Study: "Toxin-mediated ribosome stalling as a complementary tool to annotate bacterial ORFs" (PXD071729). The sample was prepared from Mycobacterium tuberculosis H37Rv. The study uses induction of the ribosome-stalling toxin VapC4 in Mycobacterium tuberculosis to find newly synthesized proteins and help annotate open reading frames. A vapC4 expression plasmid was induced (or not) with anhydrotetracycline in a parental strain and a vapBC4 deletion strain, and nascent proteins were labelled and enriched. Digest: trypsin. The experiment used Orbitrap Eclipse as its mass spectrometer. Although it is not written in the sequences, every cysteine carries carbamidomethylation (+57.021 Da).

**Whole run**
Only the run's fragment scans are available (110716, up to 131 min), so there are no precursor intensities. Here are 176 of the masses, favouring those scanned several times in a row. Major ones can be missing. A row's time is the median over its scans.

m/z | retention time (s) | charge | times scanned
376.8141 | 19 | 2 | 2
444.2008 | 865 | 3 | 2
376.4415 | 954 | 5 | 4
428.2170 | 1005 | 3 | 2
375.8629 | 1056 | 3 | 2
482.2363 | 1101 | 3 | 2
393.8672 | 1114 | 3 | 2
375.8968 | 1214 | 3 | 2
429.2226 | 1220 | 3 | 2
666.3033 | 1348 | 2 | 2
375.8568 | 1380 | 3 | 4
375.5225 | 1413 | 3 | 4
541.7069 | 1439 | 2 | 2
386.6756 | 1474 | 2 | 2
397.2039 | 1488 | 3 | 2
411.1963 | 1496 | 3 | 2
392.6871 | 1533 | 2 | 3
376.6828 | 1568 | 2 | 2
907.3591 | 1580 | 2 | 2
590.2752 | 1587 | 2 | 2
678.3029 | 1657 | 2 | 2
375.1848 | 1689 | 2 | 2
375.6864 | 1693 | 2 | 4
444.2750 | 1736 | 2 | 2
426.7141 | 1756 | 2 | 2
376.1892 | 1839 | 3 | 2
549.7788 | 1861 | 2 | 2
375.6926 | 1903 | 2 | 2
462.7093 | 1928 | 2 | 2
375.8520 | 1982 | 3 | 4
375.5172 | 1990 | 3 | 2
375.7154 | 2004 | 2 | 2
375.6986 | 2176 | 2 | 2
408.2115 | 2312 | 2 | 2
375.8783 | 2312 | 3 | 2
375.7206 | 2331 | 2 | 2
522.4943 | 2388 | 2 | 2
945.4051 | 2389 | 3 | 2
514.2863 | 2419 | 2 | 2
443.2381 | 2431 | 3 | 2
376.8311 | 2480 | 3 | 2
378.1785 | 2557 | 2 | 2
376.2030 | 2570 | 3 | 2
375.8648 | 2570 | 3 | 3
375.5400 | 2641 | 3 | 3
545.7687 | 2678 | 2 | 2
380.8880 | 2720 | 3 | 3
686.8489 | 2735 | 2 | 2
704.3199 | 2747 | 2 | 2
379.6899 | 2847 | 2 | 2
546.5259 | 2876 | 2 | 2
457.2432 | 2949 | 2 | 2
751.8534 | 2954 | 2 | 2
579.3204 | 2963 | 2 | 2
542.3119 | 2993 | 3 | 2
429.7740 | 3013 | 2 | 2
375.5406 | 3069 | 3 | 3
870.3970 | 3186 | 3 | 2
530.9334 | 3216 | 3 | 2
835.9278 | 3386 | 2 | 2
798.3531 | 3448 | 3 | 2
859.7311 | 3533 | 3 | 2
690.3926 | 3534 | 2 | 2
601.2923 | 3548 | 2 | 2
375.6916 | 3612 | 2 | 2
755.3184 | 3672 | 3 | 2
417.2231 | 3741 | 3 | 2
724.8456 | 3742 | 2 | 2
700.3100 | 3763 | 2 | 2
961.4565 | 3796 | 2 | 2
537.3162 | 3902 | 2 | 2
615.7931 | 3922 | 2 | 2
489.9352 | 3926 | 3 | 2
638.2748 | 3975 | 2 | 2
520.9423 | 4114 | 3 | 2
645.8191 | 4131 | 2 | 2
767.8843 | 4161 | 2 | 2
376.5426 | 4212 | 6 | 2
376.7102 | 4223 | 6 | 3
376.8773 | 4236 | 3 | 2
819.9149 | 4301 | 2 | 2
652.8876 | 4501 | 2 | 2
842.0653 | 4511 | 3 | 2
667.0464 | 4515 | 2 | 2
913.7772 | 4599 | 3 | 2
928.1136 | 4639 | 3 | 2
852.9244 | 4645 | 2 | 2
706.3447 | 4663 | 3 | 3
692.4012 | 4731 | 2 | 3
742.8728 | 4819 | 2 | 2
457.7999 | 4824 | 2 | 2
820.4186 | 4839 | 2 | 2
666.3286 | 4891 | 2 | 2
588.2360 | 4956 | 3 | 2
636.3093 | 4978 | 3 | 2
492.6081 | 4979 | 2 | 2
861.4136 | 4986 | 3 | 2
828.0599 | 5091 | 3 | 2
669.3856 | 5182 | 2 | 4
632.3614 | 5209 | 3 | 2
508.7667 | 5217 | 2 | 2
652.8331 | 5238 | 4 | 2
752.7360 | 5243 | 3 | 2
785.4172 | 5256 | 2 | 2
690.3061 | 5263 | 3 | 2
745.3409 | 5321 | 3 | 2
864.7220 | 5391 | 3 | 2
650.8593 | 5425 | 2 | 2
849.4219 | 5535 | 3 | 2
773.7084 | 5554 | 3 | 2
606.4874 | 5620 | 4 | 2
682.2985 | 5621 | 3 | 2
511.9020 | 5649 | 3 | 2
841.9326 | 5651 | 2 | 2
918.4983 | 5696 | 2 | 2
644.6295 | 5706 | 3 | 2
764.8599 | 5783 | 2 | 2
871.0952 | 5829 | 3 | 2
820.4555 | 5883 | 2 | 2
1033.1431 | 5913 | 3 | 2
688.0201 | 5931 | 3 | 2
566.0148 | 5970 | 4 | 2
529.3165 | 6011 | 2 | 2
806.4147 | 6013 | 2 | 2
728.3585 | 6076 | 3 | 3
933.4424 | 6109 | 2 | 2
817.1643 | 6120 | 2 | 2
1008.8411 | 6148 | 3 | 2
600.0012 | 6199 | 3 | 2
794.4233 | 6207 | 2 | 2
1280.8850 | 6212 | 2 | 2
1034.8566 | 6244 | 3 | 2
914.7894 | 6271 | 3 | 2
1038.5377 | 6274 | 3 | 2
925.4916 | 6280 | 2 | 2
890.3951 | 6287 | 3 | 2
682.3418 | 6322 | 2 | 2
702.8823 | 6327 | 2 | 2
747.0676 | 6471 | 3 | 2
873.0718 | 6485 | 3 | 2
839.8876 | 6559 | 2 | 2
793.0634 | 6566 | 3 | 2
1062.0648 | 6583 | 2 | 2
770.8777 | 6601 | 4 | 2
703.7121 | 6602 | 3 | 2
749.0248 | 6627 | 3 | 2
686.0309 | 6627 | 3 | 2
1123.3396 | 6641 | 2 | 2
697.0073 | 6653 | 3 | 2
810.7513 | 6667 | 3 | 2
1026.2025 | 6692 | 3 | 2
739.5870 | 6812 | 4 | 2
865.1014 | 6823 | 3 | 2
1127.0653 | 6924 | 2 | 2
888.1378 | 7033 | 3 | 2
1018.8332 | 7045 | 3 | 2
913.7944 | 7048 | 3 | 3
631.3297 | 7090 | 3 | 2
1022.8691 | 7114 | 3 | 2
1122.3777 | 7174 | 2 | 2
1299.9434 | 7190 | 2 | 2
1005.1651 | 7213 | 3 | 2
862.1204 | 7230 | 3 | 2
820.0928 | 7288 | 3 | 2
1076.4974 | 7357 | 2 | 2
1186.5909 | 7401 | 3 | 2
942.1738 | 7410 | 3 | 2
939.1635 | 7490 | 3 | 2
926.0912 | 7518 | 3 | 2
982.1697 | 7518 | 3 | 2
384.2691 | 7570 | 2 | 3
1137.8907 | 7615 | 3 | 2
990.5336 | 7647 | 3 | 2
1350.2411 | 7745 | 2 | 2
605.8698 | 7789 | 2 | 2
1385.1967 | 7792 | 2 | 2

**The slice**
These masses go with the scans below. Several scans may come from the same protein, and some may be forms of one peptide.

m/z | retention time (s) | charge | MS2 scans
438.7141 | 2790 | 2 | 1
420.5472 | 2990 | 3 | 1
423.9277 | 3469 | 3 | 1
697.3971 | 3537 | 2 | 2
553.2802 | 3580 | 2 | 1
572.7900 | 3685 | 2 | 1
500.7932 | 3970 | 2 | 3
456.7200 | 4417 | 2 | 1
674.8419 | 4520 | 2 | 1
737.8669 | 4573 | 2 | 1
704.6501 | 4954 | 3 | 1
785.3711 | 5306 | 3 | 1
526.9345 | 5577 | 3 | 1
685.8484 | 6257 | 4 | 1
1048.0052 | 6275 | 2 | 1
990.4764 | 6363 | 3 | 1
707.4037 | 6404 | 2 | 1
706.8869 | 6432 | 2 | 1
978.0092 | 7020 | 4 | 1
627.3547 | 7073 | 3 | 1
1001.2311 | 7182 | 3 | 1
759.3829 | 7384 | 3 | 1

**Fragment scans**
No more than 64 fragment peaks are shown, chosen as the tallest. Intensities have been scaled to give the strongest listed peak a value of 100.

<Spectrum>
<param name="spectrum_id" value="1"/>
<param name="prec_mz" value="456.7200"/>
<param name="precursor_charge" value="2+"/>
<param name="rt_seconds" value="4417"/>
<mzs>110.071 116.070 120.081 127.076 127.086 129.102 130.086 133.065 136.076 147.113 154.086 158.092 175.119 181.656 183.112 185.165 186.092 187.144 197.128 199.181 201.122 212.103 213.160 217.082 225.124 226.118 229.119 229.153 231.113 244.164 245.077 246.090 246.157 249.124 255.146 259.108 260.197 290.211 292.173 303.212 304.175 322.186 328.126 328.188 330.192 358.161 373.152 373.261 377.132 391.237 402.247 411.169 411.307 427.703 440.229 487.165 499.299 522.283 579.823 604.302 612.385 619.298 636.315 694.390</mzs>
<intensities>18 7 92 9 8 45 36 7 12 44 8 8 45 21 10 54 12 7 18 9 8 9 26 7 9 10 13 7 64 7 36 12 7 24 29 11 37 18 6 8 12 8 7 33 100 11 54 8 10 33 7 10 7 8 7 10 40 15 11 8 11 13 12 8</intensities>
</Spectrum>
Best candidate: EFNMMLK (very strong, 98%)
What each peak is: 120.081 -> imm(F) | 129.102 -> y1-H2O | 130.086 -> y1-NH3 | 147.113 -> y1 | 249.124 -> a2 | 259.108 -> b2-H2O | 260.197 -> y2 | 373.152 -> b3-H2O | 377.132 -> int(NMM) | 391.237 -> y3 | 522.283 -> y4 | 619.298 -> y5-NH3 | 636.315 -> y5

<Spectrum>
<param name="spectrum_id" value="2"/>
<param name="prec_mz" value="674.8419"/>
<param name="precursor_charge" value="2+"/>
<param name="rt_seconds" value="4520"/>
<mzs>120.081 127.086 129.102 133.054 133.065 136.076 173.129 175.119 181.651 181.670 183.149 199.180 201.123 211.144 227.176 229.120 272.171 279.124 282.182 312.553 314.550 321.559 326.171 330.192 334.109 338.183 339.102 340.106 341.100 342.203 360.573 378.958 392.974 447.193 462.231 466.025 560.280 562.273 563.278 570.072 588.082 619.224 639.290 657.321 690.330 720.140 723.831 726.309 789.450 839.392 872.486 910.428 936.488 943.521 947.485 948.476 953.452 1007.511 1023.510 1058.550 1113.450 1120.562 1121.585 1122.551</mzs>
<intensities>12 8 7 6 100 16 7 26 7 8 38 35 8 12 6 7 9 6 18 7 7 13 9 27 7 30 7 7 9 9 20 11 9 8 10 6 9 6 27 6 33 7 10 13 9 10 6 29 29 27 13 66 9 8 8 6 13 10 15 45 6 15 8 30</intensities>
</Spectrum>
Best candidate: IDPIALSGEDYR (very strong, 99%)
What each peak is: 136.076 -> imm(Y) | 175.119 -> y1 | 201.123 -> a2 | 229.120 -> b2 | 282.182 -> int(PIA) | 326.171 -> b3 | 338.183 -> y2 | 726.309 -> y6 | 839.392 -> y7 | 910.428 -> y8 | 1023.510 -> y9 | 1120.562 -> y10
Another precursor seems to contribute: IIDAM[+15.9949]ILTTGER [z=2] - 227.176 -> b2 | 342.203 -> b3 | 462.231 -> y4 | 563.278 -> y5 | 789.450 -> y7 | 936.488 -> y8 | 1122.551 -> y10

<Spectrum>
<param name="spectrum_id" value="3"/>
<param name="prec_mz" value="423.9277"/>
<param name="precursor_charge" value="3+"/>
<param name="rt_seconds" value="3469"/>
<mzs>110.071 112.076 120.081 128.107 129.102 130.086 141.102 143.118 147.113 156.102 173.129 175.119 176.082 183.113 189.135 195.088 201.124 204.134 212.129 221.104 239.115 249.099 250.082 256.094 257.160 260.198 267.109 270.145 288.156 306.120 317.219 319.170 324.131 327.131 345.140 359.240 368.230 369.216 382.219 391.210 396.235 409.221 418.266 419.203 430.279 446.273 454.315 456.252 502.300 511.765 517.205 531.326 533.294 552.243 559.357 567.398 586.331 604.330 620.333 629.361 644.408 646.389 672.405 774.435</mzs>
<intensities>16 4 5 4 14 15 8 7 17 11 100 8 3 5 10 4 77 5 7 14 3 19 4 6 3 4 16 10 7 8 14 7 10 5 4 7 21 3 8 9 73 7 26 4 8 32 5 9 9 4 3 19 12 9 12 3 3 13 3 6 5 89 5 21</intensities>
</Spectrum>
Best candidate: KKPPFGIGQIGK (strong, 90%)
What each peak is: 120.081 -> imm(F) | 129.102 -> b2++ | 130.086 -> y1-NH3 | 147.113 -> y1 | 204.134 -> y2 | 317.219 -> y3 | 502.300 -> y5 | 672.405 -> y7
Another precursor seems to contribute: DIEHGIADTGIK [z=3] - 260.198 -> y2 | 418.266 -> y4 | 533.294 -> y5 | 552.243 -> b5 | 604.330 -> y6 | 774.435 -> y8

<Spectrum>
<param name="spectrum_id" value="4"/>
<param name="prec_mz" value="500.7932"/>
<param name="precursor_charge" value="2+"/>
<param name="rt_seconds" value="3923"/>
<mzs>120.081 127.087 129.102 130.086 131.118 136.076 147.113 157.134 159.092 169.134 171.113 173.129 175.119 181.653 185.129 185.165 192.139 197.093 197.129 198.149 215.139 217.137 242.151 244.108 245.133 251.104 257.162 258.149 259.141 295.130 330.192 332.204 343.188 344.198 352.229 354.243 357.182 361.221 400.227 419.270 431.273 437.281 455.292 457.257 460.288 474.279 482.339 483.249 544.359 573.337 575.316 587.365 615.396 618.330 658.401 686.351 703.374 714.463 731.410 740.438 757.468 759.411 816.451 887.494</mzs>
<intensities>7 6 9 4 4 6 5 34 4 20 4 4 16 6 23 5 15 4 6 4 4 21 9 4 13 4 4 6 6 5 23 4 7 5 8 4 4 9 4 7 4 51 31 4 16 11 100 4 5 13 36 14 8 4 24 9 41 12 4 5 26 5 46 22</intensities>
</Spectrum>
Best candidate: LALQDVSVR (very strong, 99%)
What each peak is: 157.134 -> a2 | 175.119 -> y1 | 185.129 -> b2 | 257.162 -> y2-NH3 | 343.188 -> y6-H2O++ | 361.221 -> y3 | 460.288 -> y4 | 575.316 -> y5 | 686.351 -> y6-NH3 | 703.374 -> y6 | 816.451 -> y7 | 887.494 -> y8

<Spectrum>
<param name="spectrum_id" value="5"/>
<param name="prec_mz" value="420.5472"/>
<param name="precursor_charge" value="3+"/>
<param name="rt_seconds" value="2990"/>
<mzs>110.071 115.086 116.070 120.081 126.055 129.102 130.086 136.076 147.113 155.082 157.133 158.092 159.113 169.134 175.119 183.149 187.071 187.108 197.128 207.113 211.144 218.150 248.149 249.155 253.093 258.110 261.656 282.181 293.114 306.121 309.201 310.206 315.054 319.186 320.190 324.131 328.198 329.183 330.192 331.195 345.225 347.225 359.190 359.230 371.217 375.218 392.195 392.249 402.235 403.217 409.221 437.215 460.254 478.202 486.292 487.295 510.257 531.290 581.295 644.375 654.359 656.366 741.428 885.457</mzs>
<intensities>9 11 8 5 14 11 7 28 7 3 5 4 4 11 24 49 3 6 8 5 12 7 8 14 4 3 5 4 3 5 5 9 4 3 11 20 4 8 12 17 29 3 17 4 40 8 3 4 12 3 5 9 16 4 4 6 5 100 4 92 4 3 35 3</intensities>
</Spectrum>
Best candidate: ADHLIEAYEAK (strong, 90%)
What each peak is: 110.071 -> imm(H) | 129.102 -> y1-H2O | 130.086 -> y1-NH3 | 136.076 -> imm(Y) | 147.113 -> y1 | 187.071 -> b2 | 218.150 -> y2 | 306.121 -> b3-H2O | 324.131 -> b3 | 329.183 -> y3-H2O | 409.221 -> a4 | 437.215 -> b4 | 510.257 -> y4 | 581.295 -> y5
Another precursor seems to contribute: VPLADAVR [z=2] - 175.119 -> y1 | 197.128 -> b2 | 345.225 -> y3 | 460.254 -> y4 | 531.290 -> y5 | 644.375 -> y6 | 741.428 -> y7

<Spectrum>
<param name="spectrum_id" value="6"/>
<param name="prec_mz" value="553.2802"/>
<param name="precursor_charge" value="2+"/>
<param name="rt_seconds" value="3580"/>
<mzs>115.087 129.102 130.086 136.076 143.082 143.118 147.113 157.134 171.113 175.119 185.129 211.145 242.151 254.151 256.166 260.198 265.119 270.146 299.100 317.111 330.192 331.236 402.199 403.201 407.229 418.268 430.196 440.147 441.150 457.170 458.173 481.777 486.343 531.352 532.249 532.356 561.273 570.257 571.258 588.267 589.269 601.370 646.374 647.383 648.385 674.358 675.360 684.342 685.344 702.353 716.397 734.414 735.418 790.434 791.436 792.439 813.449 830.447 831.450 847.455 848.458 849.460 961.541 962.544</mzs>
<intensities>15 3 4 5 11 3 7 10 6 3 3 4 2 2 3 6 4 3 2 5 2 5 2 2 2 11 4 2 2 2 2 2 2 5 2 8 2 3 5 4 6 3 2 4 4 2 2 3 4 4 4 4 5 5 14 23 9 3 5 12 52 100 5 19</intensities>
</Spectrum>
Best candidate: YEPDDVVIR (strong, 90%)
What each peak is: 136.076 -> imm(Y) | 175.119 -> y1 | 265.119 -> a2 | 407.229 -> y7++ | 486.343 -> y4 | 601.370 -> y5 | 716.397 -> y6 | 813.449 -> y7
Another precursor seems to contribute: AALGGSDISAIK [z=2] - 143.082 -> b2 | 147.113 -> y1 | 256.166 -> b3 | 260.198 -> y2 | 331.236 -> y3 | 418.268 -> y4 | 531.352 -> y5 | 790.434 -> y8 | 847.455 -> y9

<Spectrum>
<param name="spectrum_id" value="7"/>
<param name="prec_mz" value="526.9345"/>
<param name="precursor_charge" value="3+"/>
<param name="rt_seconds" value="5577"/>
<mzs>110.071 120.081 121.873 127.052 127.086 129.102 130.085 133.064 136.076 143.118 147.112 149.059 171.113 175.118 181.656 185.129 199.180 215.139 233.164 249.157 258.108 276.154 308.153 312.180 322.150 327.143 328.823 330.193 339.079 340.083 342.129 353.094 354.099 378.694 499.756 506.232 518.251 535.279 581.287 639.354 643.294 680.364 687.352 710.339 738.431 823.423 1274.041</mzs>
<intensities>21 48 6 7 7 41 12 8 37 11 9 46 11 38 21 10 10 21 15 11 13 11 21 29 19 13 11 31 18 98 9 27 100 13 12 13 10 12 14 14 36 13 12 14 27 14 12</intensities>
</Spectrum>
Relative to scan 5, this peptide measures about 319.16 Da heavier. The peaks in common include that scan's y1 and y5. Moved by the same mass: that scan's b2 to 506.232 (b4 here), b3 to 643.294 (b5 here).
Best candidate: YRADHLIEAYEAK (very strong, 99%)
What each peak is: 110.071 -> imm(H) | 129.102 -> y1-H2O | 130.085 -> y1-NH3 | 136.076 -> imm(Y) | 147.112 -> y1 | 322.150 -> b5++ | 378.694 -> b6++ | 499.756 -> b8++ | 506.232 -> b4 | 535.279 -> b9++ | 581.287 -> y5 | 643.294 -> b5 | 710.339 -> y6 | 823.423 -> y7

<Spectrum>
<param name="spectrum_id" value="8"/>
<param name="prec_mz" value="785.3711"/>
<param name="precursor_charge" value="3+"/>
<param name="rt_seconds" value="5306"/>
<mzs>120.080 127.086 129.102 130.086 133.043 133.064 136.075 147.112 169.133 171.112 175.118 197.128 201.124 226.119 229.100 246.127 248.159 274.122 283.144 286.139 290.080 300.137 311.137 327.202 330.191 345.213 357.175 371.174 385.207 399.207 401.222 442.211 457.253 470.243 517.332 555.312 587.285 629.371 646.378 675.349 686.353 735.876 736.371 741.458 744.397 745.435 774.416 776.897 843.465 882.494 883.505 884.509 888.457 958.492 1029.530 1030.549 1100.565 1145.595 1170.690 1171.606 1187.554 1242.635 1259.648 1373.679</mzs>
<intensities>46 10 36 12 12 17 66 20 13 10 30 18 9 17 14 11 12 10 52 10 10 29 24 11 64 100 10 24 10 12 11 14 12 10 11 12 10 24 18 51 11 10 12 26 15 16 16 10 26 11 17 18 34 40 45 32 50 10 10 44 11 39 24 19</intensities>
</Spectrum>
Best candidate: AAICEQGTFGGTCLNVGCIPTK (strong, 90%)
What each peak is: 120.080 -> imm(F) | 129.102 -> y1-H2O | 130.086 -> y1-NH3 | 133.043 -> imm(C(cam)) | 147.112 -> y1 | 248.159 -> y2 | 327.202 -> y3-H2O | 345.213 -> y3 | 371.174 -> int(CIP) | 675.349 -> y6 | 774.416 -> y7 | 888.457 -> y8
Another precursor seems to contribute: VPMAAAADVDAAVAAAR [z=2] - 175.118 -> y1 | 197.128 -> b2 | 399.207 -> b4 | 470.243 -> b5 | 629.371 -> y7 | 744.397 -> y8 | 843.465 -> y9 | 958.492 -> y10 | 1029.530 -> y11 | 1100.565 -> y12 | 1171.606 -> y13 | 1242.635 -> y14 | 1373.679 -> y15

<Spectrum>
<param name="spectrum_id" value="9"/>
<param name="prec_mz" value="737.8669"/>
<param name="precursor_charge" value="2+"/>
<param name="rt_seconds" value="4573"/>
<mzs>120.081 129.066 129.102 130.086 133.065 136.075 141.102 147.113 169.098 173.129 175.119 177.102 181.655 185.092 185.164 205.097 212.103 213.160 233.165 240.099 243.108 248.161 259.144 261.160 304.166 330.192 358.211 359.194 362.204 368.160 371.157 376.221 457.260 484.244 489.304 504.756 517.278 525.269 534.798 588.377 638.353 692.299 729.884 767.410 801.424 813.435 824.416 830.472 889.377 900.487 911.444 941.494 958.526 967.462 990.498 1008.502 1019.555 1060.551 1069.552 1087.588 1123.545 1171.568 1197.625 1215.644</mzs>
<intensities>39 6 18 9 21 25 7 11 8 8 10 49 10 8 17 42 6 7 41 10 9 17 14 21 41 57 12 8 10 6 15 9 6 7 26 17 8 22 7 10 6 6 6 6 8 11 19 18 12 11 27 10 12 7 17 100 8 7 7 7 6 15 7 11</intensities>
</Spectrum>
Best candidate: GFVYPSGEIYGGTK (very strong, 99%)
What each peak is: 120.081 -> imm(F) | 129.102 -> y1-H2O | 130.086 -> y1-NH3 | 136.075 -> imm(Y) | 147.113 -> y1 | 177.102 -> a2 | 185.092 -> int(PS) | 205.097 -> b2 | 248.161 -> y2 | 304.166 -> b3 | 362.204 -> y4 | 371.157 -> int(PSGE) | 484.244 -> int(PSGEI) | 504.756 -> y10++ | 525.269 -> y5 | 638.353 -> y6 | 824.416 -> y8 | 911.444 -> y9 | 990.498 -> y10-H2O | 1008.502 -> y10 | 1171.568 -> y11
Another precursor seems to contribute: FLEQQNQVLQTK [z=2] - 261.160 -> b2 | 376.221 -> y3 | 489.304 -> y4 | 588.377 -> y5 | 830.472 -> y7

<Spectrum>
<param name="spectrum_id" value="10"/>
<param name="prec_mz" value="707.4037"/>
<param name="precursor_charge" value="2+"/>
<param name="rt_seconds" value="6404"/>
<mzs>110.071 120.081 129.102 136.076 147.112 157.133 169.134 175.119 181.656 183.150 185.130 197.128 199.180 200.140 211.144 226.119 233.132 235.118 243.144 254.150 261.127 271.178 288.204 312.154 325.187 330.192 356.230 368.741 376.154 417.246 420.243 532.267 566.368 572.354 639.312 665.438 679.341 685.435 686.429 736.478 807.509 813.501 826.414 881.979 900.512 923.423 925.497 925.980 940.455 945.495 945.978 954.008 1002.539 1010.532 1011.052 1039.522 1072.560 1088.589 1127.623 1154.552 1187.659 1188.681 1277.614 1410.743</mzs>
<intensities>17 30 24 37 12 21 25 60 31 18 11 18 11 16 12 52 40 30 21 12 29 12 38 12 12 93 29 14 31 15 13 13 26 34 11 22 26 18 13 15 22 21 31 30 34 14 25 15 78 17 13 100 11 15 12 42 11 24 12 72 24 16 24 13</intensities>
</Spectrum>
Best candidate: unknown
Some peaks fit a peptide that may have been co-isolated: M[+15.9949]LDVNFFDELR [z=2] - 175.119 -> y1 | 261.127 -> b2 | 288.204 -> y2 | 376.154 -> b3 | 417.246 -> y3 | 679.341 -> y5 | 826.414 -> y6 | 940.455 -> y7 | 1039.522 -> y8 | 1154.552 -> y9

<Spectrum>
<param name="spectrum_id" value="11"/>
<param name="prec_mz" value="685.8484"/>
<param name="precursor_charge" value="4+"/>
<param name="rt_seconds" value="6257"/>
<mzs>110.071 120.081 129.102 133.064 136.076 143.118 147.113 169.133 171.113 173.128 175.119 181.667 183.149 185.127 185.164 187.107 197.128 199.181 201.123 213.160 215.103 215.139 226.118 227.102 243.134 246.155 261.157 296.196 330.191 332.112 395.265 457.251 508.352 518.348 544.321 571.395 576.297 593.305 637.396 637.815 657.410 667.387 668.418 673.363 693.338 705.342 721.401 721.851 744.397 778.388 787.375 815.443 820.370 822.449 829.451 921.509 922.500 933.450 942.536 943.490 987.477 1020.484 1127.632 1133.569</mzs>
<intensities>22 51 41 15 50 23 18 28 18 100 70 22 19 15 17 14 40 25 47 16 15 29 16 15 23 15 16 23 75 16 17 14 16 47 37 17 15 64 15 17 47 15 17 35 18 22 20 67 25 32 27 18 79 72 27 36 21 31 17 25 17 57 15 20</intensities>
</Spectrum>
Best candidate: DSEIDKVVGLELGADDYVTKPYSAR (very strong, 99%)
What each peak is: 136.076 -> imm(Y) | 175.119 -> y1 | 246.155 -> y2 | 332.112 -> b3 | 593.305 -> y5 | 693.338 -> y12++ | 721.401 -> y6 | 721.851 -> y13++ | 778.388 -> y14++ | 787.375 -> b7 | 822.449 -> y7 | 921.509 -> y8 | 943.490 -> b9

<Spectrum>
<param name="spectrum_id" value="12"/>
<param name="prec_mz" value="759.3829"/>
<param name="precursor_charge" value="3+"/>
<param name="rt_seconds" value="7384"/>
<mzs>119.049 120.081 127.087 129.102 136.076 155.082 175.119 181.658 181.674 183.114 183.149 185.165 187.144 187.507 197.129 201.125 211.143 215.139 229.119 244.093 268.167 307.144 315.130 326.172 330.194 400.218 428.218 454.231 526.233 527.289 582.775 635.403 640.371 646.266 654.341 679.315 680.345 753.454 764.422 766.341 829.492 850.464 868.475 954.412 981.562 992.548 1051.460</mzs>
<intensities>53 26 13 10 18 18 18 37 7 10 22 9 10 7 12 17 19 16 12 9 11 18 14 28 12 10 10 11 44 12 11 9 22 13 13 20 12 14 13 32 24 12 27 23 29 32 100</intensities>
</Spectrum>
Best candidate: AGADIVLLDLMLPGMSGTDVCK (very strong, 99%)
What each peak is: 127.087 -> int(PG-CO) | 129.102 -> y1-H2O | 155.082 -> int(PG) | 183.149 -> int(LP-CO) | 201.125 -> int(DI-CO) | 211.143 -> int(LP) | 229.119 -> int(DI) | 244.093 -> int(GAD) | 268.167 -> int(LPG) | 307.144 -> y2 | 315.130 -> b4 | 400.218 -> a5 | 428.218 -> b5 | 526.233 -> y10++ | 527.289 -> b6 | 582.775 -> y11++ | 640.371 -> b7 | 679.315 -> y6 | 753.454 -> b8 | 766.341 -> y7 | 850.464 -> b9-H2O | 868.475 -> b9 | 954.412 -> y9 | 981.562 -> b10 | 1051.460 -> y10

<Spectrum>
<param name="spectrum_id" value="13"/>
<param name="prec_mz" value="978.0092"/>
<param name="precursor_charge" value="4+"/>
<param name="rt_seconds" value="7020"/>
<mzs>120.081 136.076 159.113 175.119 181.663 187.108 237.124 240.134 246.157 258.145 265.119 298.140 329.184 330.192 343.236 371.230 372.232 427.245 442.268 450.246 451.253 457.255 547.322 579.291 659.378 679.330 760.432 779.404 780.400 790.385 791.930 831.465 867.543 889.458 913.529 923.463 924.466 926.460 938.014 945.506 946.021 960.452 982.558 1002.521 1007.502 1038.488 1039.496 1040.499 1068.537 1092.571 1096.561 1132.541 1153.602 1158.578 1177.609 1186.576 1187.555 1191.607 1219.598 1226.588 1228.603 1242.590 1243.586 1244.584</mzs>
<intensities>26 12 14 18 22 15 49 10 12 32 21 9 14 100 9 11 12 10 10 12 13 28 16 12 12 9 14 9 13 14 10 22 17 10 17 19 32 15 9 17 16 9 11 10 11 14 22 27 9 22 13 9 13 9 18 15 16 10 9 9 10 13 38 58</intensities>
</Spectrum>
Best candidate: TYLGPIETEEGLHYLRPETAQGIFVNFANVVTTAR selected as M+2 (weak, 60%); something else (weak, 40%)
What each peak is: 120.081 -> imm(F) | 136.076 -> imm(Y) | 175.119 -> y1 | 237.124 -> a2 | 246.157 -> y2 | 265.119 -> b2 | 547.322 -> y5 | 760.432 -> y7 | 831.465 -> y8 | 1092.571 -> y10 | 1219.598 -> b22-H2O++ | 1228.603 -> b22++

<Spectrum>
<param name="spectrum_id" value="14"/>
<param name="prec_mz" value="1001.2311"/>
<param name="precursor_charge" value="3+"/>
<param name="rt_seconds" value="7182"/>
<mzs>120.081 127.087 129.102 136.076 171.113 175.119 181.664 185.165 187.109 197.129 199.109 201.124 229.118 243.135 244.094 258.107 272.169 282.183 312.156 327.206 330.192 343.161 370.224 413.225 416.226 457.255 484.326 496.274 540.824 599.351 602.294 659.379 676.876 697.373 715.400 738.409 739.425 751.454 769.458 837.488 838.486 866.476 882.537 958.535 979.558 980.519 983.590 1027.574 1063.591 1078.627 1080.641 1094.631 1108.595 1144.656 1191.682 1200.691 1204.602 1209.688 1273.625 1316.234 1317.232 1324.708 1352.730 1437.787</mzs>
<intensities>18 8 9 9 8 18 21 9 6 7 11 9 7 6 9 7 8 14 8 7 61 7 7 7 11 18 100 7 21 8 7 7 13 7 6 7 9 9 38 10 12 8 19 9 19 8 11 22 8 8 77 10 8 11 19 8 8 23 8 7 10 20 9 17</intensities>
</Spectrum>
Best candidate: VSLACALVGRPDLLVLDEPTIGLDPVLR (very strong, 99%)
What each peak is: 171.113 -> int(IG) | 175.119 -> y1 | 187.109 -> b2 | 197.129 -> int(PV) | 199.109 -> int(PT) | 201.124 -> int(SL) | 229.118 -> int(DL) | 282.183 -> b3-H2O | 312.156 -> int(DPV) | 484.326 -> y4 | 540.824 -> y10++ | 599.351 -> y5 | 602.294 -> b6 | 676.876 -> b13++ | 697.373 -> b7-H2O | 751.454 -> y7-H2O | 769.458 -> y7 | 882.537 -> y8 | 979.558 -> y18-NH3++ | 983.590 -> y9 | 1027.574 -> b10 | 1080.641 -> y10 | 1094.631 -> y20++ | 1108.595 -> b21-NH3++ | 1191.682 -> y11-H2O | 1200.691 -> y22++ | 1209.688 -> y11 | 1316.234 -> y24++ | 1324.708 -> y12 | 1352.730 -> b13 | 1437.787 -> y13

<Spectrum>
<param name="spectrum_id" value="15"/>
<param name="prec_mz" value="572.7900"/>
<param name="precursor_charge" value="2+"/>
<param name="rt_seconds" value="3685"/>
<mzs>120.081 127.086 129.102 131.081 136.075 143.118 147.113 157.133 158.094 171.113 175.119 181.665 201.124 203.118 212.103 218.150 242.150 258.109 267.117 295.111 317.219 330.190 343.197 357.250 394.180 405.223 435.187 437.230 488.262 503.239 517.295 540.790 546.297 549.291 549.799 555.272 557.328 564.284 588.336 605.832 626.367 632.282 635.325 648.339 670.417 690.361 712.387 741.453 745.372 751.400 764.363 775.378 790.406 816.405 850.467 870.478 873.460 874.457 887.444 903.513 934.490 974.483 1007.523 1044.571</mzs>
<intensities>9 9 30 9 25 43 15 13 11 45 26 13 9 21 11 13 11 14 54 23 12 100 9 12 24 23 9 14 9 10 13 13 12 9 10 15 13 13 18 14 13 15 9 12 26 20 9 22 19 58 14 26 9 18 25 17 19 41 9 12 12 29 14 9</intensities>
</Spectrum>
Best candidate: M[+15.9949]FVYAAEVAK (very strong, 99%)
What each peak is: 120.081 -> imm(F) | 129.102 -> y1-H2O | 136.075 -> imm(Y) | 147.113 -> y1 | 201.124 -> y2-NH3 | 218.150 -> y2 | 267.117 -> a2 | 295.111 -> b2 | 317.219 -> y3 | 394.180 -> b3 | 435.187 -> int(YAAE) | 517.295 -> y5 | 540.790 -> precursor-CH4SO++ | 564.284 -> b5-CH4SO | 588.336 -> y6 | 751.400 -> y7 | 764.363 -> b7-CH4SO | 850.467 -> y8

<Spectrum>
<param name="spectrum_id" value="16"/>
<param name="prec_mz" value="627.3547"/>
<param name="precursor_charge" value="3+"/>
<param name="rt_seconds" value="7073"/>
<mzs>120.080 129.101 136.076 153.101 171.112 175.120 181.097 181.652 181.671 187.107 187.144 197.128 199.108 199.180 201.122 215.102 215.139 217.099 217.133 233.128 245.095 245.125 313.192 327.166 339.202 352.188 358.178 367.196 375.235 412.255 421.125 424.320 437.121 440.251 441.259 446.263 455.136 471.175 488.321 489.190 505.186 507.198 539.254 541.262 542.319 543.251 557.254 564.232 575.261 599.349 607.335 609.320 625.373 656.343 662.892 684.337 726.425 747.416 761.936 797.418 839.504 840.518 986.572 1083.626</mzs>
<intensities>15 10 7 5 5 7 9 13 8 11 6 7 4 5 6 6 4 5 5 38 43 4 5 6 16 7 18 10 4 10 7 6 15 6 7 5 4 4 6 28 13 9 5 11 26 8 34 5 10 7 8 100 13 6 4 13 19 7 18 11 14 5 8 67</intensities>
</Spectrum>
Best candidate: PM[+15.9949]LPTAGLPFLTHLLSR (very strong, 98%)
What each peak is: 120.080 -> imm(F) | 175.120 -> y1 | 181.097 -> b2-CH4SO | 217.099 -> a2 | 245.095 -> b2 | 245.125 -> y2-NH3 | 313.192 -> y5++ | 327.166 -> int(PTAG) | 339.202 -> int(AGLP) | 358.178 -> b3 | 375.235 -> y3 | 440.251 -> int(PTAGL) | 488.321 -> y4 | 542.319 -> y9++ | 625.373 -> y5 | 656.343 -> a7 | 662.892 -> y12++ | 684.337 -> b7 | 726.425 -> y6 | 761.936 -> y14++ | 797.418 -> b8 | 839.504 -> y7 | 986.572 -> y8 | 1083.626 -> y9

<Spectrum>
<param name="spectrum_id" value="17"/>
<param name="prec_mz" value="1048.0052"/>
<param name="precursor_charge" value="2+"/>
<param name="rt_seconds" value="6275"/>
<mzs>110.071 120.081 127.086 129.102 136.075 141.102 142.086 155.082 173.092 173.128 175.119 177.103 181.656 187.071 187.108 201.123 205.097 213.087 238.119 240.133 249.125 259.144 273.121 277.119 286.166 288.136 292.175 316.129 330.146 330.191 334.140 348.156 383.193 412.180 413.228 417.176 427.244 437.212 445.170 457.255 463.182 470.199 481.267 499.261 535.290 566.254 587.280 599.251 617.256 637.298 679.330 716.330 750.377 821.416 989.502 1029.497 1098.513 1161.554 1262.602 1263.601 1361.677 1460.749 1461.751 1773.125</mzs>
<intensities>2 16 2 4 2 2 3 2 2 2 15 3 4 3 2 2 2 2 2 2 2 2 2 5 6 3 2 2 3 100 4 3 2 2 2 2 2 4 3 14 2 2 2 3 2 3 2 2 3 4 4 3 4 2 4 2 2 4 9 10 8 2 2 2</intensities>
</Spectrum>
Best candidate: EGFEATVVTDGPAALAEFDR (very strong, 99%)
What each peak is: 120.081 -> imm(F) | 175.119 -> y1 | 187.071 -> b2 | 240.133 -> int(PAA) | 273.121 -> y2-NH3 | 316.129 -> b3-H2O | 330.146 -> int(FEA-H2O) | 334.140 -> b3 | 348.156 -> int(FEA) | 437.212 -> y3 | 445.170 -> b4-H2O | 463.182 -> b4 | 566.254 -> y4 | 617.256 -> b6-H2O | 637.298 -> y5 | 716.330 -> b7-H2O | 750.377 -> y6 | 821.416 -> y7 | 989.502 -> y9 | 1029.497 -> y10-NH3 | 1161.554 -> y11 | 1262.602 -> y12 | 1263.601 -> y12 M+1 | 1361.677 -> y13 | 1460.749 -> y14 | 1461.751 -> y14 M+1

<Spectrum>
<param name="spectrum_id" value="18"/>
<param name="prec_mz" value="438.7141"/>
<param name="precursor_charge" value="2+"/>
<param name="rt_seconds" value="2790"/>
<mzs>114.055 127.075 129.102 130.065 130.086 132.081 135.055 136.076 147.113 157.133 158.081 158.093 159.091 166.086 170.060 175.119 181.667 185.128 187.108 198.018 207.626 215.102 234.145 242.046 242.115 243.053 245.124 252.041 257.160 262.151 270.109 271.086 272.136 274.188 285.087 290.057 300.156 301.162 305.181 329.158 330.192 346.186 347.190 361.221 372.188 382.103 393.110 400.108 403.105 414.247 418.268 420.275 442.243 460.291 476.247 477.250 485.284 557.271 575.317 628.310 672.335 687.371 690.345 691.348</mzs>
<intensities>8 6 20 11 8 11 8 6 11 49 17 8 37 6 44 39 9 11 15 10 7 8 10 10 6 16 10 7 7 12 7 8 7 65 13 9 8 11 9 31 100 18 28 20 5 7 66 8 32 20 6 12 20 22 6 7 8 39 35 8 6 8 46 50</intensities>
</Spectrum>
Best candidate: WDDVVSR (very strong, 99%)
What each peak is: 158.093 -> y1-NH3 | 159.091 -> imm(W) | 175.119 -> y1 | 245.124 -> y2-NH3 | 262.151 -> y2 | 361.221 -> y3 | 460.291 -> y4 | 575.317 -> y5 | 672.335 -> y6-H2O | 690.345 -> y6

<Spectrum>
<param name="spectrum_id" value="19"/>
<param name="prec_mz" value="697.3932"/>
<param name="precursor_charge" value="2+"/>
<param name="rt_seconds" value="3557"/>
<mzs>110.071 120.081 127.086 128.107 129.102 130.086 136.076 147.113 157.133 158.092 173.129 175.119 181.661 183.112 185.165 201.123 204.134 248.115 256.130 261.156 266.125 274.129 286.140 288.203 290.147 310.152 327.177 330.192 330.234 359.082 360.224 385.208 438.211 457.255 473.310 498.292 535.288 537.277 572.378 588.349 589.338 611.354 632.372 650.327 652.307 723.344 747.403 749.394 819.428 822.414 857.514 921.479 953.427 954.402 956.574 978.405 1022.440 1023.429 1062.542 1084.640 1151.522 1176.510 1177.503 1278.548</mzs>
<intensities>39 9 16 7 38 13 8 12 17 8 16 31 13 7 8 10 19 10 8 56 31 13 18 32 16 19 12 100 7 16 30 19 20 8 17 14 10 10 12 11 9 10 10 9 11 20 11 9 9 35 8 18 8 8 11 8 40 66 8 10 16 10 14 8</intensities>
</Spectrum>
Best candidate: ATHQVDAVVLVGGK (very strong, 99%)
What each peak is: 110.071 -> imm(H) | 129.102 -> y1-H2O | 130.086 -> y1-NH3 | 147.113 -> y1 | 204.134 -> y2 | 261.156 -> y3 | 286.140 -> int(VDA) | 310.152 -> b3 | 360.224 -> y4 | 385.208 -> int(VDAV) | 438.211 -> b4 | 473.310 -> y5 | 537.277 -> b5 | 572.378 -> y6 | 611.354 -> y12++ | 652.307 -> b6 | 723.344 -> b7 | 822.414 -> b8 | 857.514 -> y9 | 921.479 -> b9 | 956.574 -> y10 | 1084.640 -> y11

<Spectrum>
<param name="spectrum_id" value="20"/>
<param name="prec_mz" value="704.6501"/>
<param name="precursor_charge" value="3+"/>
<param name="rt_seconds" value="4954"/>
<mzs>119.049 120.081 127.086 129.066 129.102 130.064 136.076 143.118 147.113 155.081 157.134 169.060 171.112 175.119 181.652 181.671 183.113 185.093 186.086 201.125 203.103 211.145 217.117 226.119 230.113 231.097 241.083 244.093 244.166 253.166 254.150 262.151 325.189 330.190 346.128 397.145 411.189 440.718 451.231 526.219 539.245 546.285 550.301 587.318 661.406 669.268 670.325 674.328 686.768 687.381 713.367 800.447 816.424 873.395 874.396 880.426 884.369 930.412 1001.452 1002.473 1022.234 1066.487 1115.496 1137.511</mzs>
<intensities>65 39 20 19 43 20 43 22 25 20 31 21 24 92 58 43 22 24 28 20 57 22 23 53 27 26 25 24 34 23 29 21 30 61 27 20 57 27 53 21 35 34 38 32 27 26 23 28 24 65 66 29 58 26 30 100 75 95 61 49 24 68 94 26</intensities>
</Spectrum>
Best candidate: TEDPPTDQINAGCYVFER (very strong, 99%)
What each peak is: 120.081 -> imm(F) | 136.076 -> imm(Y) | 175.119 -> y1 | 203.103 -> a2 | 217.117 -> y3-H2O++ | 226.119 -> y3++ | 231.097 -> b2 | 346.128 -> b3 | 411.189 -> int(DPPT) | 451.231 -> y3 | 539.245 -> int(PPTDQ) | 550.301 -> y4 | 713.367 -> y5 | 873.395 -> y6 | 884.369 -> b8 | 930.412 -> y7 | 1001.452 -> y8 | 1115.496 -> y9

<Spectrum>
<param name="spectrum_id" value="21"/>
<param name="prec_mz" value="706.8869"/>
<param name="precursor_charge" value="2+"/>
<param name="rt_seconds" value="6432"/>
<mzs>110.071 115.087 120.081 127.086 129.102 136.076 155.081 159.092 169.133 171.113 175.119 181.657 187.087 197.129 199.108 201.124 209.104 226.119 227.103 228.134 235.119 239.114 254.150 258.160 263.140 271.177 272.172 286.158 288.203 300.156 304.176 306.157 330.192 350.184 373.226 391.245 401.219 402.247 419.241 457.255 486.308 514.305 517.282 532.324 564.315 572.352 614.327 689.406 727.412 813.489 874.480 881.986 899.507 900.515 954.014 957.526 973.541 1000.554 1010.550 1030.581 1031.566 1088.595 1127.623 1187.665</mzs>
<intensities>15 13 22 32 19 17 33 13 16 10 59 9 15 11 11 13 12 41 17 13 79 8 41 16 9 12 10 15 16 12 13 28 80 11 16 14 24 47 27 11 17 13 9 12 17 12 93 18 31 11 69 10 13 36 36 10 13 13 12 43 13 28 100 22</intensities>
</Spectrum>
Best candidate: VWPGVFLPDGGIR (very strong, 99%)
What each peak is: 120.081 -> imm(F) | 159.092 -> imm(W) | 175.119 -> y1 | 228.134 -> int(GGI) | 254.150 -> int(PGV) | 258.160 -> a2 | 271.177 -> y2-NH3 | 286.158 -> b2 | 288.203 -> y2 | 401.219 -> int(PGVF) | 402.247 -> y4 | 514.305 -> int(PGVFL) | 564.315 -> y11++ | 614.327 -> y6 | 727.412 -> y7 | 874.480 -> y8 | 973.541 -> y9 | 1127.623 -> y11

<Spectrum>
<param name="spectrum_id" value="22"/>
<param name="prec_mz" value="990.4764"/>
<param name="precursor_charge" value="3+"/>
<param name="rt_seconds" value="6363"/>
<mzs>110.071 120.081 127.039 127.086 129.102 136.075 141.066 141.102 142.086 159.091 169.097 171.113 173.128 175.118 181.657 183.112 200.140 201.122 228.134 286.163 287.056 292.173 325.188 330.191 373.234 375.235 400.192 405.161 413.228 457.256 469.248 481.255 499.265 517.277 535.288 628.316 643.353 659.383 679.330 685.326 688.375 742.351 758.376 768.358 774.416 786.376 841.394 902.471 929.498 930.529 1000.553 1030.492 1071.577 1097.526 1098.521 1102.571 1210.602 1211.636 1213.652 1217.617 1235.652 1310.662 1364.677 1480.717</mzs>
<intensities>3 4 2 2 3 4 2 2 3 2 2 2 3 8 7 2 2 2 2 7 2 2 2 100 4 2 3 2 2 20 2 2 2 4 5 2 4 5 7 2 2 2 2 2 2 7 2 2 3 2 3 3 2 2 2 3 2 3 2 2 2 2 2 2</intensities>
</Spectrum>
Best candidate: RQDEVGTPFCVTVDFDSLQDNAVTVR selected as M+1 (very strong, 98%)
What each peak is: 120.081 -> imm(F) | 171.113 -> int(AV) | 173.128 -> int(VT-CO) | 175.118 -> y1 | 183.112 -> int(VT-H2O) | 201.122 -> int(VT) | 330.191 -> y6++ | 375.235 -> y3 | 400.192 -> b3 | 405.161 -> int(PFC) | 499.265 -> y9-H2O++ | 628.316 -> b5 | 659.383 -> y6 | 685.326 -> b6 | 758.376 -> a7 | 768.358 -> b7-H2O | 774.416 -> y7 | 786.376 -> b7 | 902.471 -> y8 | 1030.492 -> b9 | 1102.571 -> y10 | 1217.617 -> y11 | 1364.677 -> y12

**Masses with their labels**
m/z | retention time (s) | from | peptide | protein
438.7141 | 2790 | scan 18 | WDDVVSR | mtr
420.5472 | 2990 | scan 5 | ADHLIEAYEAK | glyQS
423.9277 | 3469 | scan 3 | KKPPFGIGQIGK | glyQS
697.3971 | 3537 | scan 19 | ATHQVDAVVLVGGK | manB
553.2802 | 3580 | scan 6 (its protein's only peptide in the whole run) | YEPDDVVIR | Thioesterase domain-containing protein (O06178) (rests on one peptide)
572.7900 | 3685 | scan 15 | M[+15.9949]FVYAAEVAK | mtr
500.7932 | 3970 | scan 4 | LALQDVSVR | Probable conserved ATP-binding protein ABC transporter (O33189)
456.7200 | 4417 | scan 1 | EFNMMLK | glyQS
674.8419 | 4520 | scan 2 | IDPIALSGEDYR | mtr
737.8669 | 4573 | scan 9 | GFVYPSGEIYGGTK | glyQS
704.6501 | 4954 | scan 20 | TEDPPTDQINAGCYVFER | manB
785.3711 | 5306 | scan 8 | AAICEQGTFGGTCLNVGCIPTK | mtr
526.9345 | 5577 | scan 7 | YRADHLIEAYEAK | glyQS
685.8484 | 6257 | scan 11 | DSEIDKVVGLELGADDYVTKPYSAR | regX3
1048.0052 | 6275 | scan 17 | EGFEATVVTDGPAALAEFDR | regX3
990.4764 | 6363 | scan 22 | RQDEVGTPFCVTVDFDSLQDNAVTVR selected as M+1 | glyQS
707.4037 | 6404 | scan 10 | unknown | -
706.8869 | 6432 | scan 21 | VWPGVFLPDGGIR | manB
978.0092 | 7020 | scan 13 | TYLGPIETEEGLHYLRPETAQGIFVNFANVVTTAR selected as M+2 (uncertain) | glyQS, if the peptide is right
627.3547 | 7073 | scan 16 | PM[+15.9949]LPTAGLPFLTHLLSR | manB
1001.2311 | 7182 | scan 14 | VSLACALVGRPDLLVLDEPTIGLDPVLR | Probable conserved ATP-binding protein ABC transporter (O33189)
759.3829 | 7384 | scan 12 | AGADIVLLDLMLPGMSGTDVCK | regX3

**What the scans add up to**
- Scans 1, 3, 5, 7, 9 and 22: 6 peptides of Glycine--tRNA ligase (glyQS, P9WFV7). These scans cover residues 20-33, 101-113, 141-147, 183-194 and 412-437 of its 463 residues. Scan 13 may belong here too.
- Scans 2, 8, 15 and 18: 4 peptides of Mycothione reductase (mtr, P9WHH3). These scans cover residues 27-58, 77-83 and 88-99 of its 459 residues.
- Scans 4 and 14: 2 peptides of Probable conserved ATP-binding protein ABC transporter (Rv1687c, O33189). These scans cover residues 31-39 and 151-178 of its 255 residues.
- Scans 11, 12 and 17: 3 peptides of Sensory transduction protein RegX3 (regX3, P9WGL9). These scans cover residues 24-65 and 82-106 of its 227 residues.
- Scans 16, 19, 20 and 21: 4 peptides of Mannose-1-phosphate guanylyltransferase (manB, L7N6A5). These scans cover residues 2-15, 29-45, 164-181 and 342-354 of its 359 residues.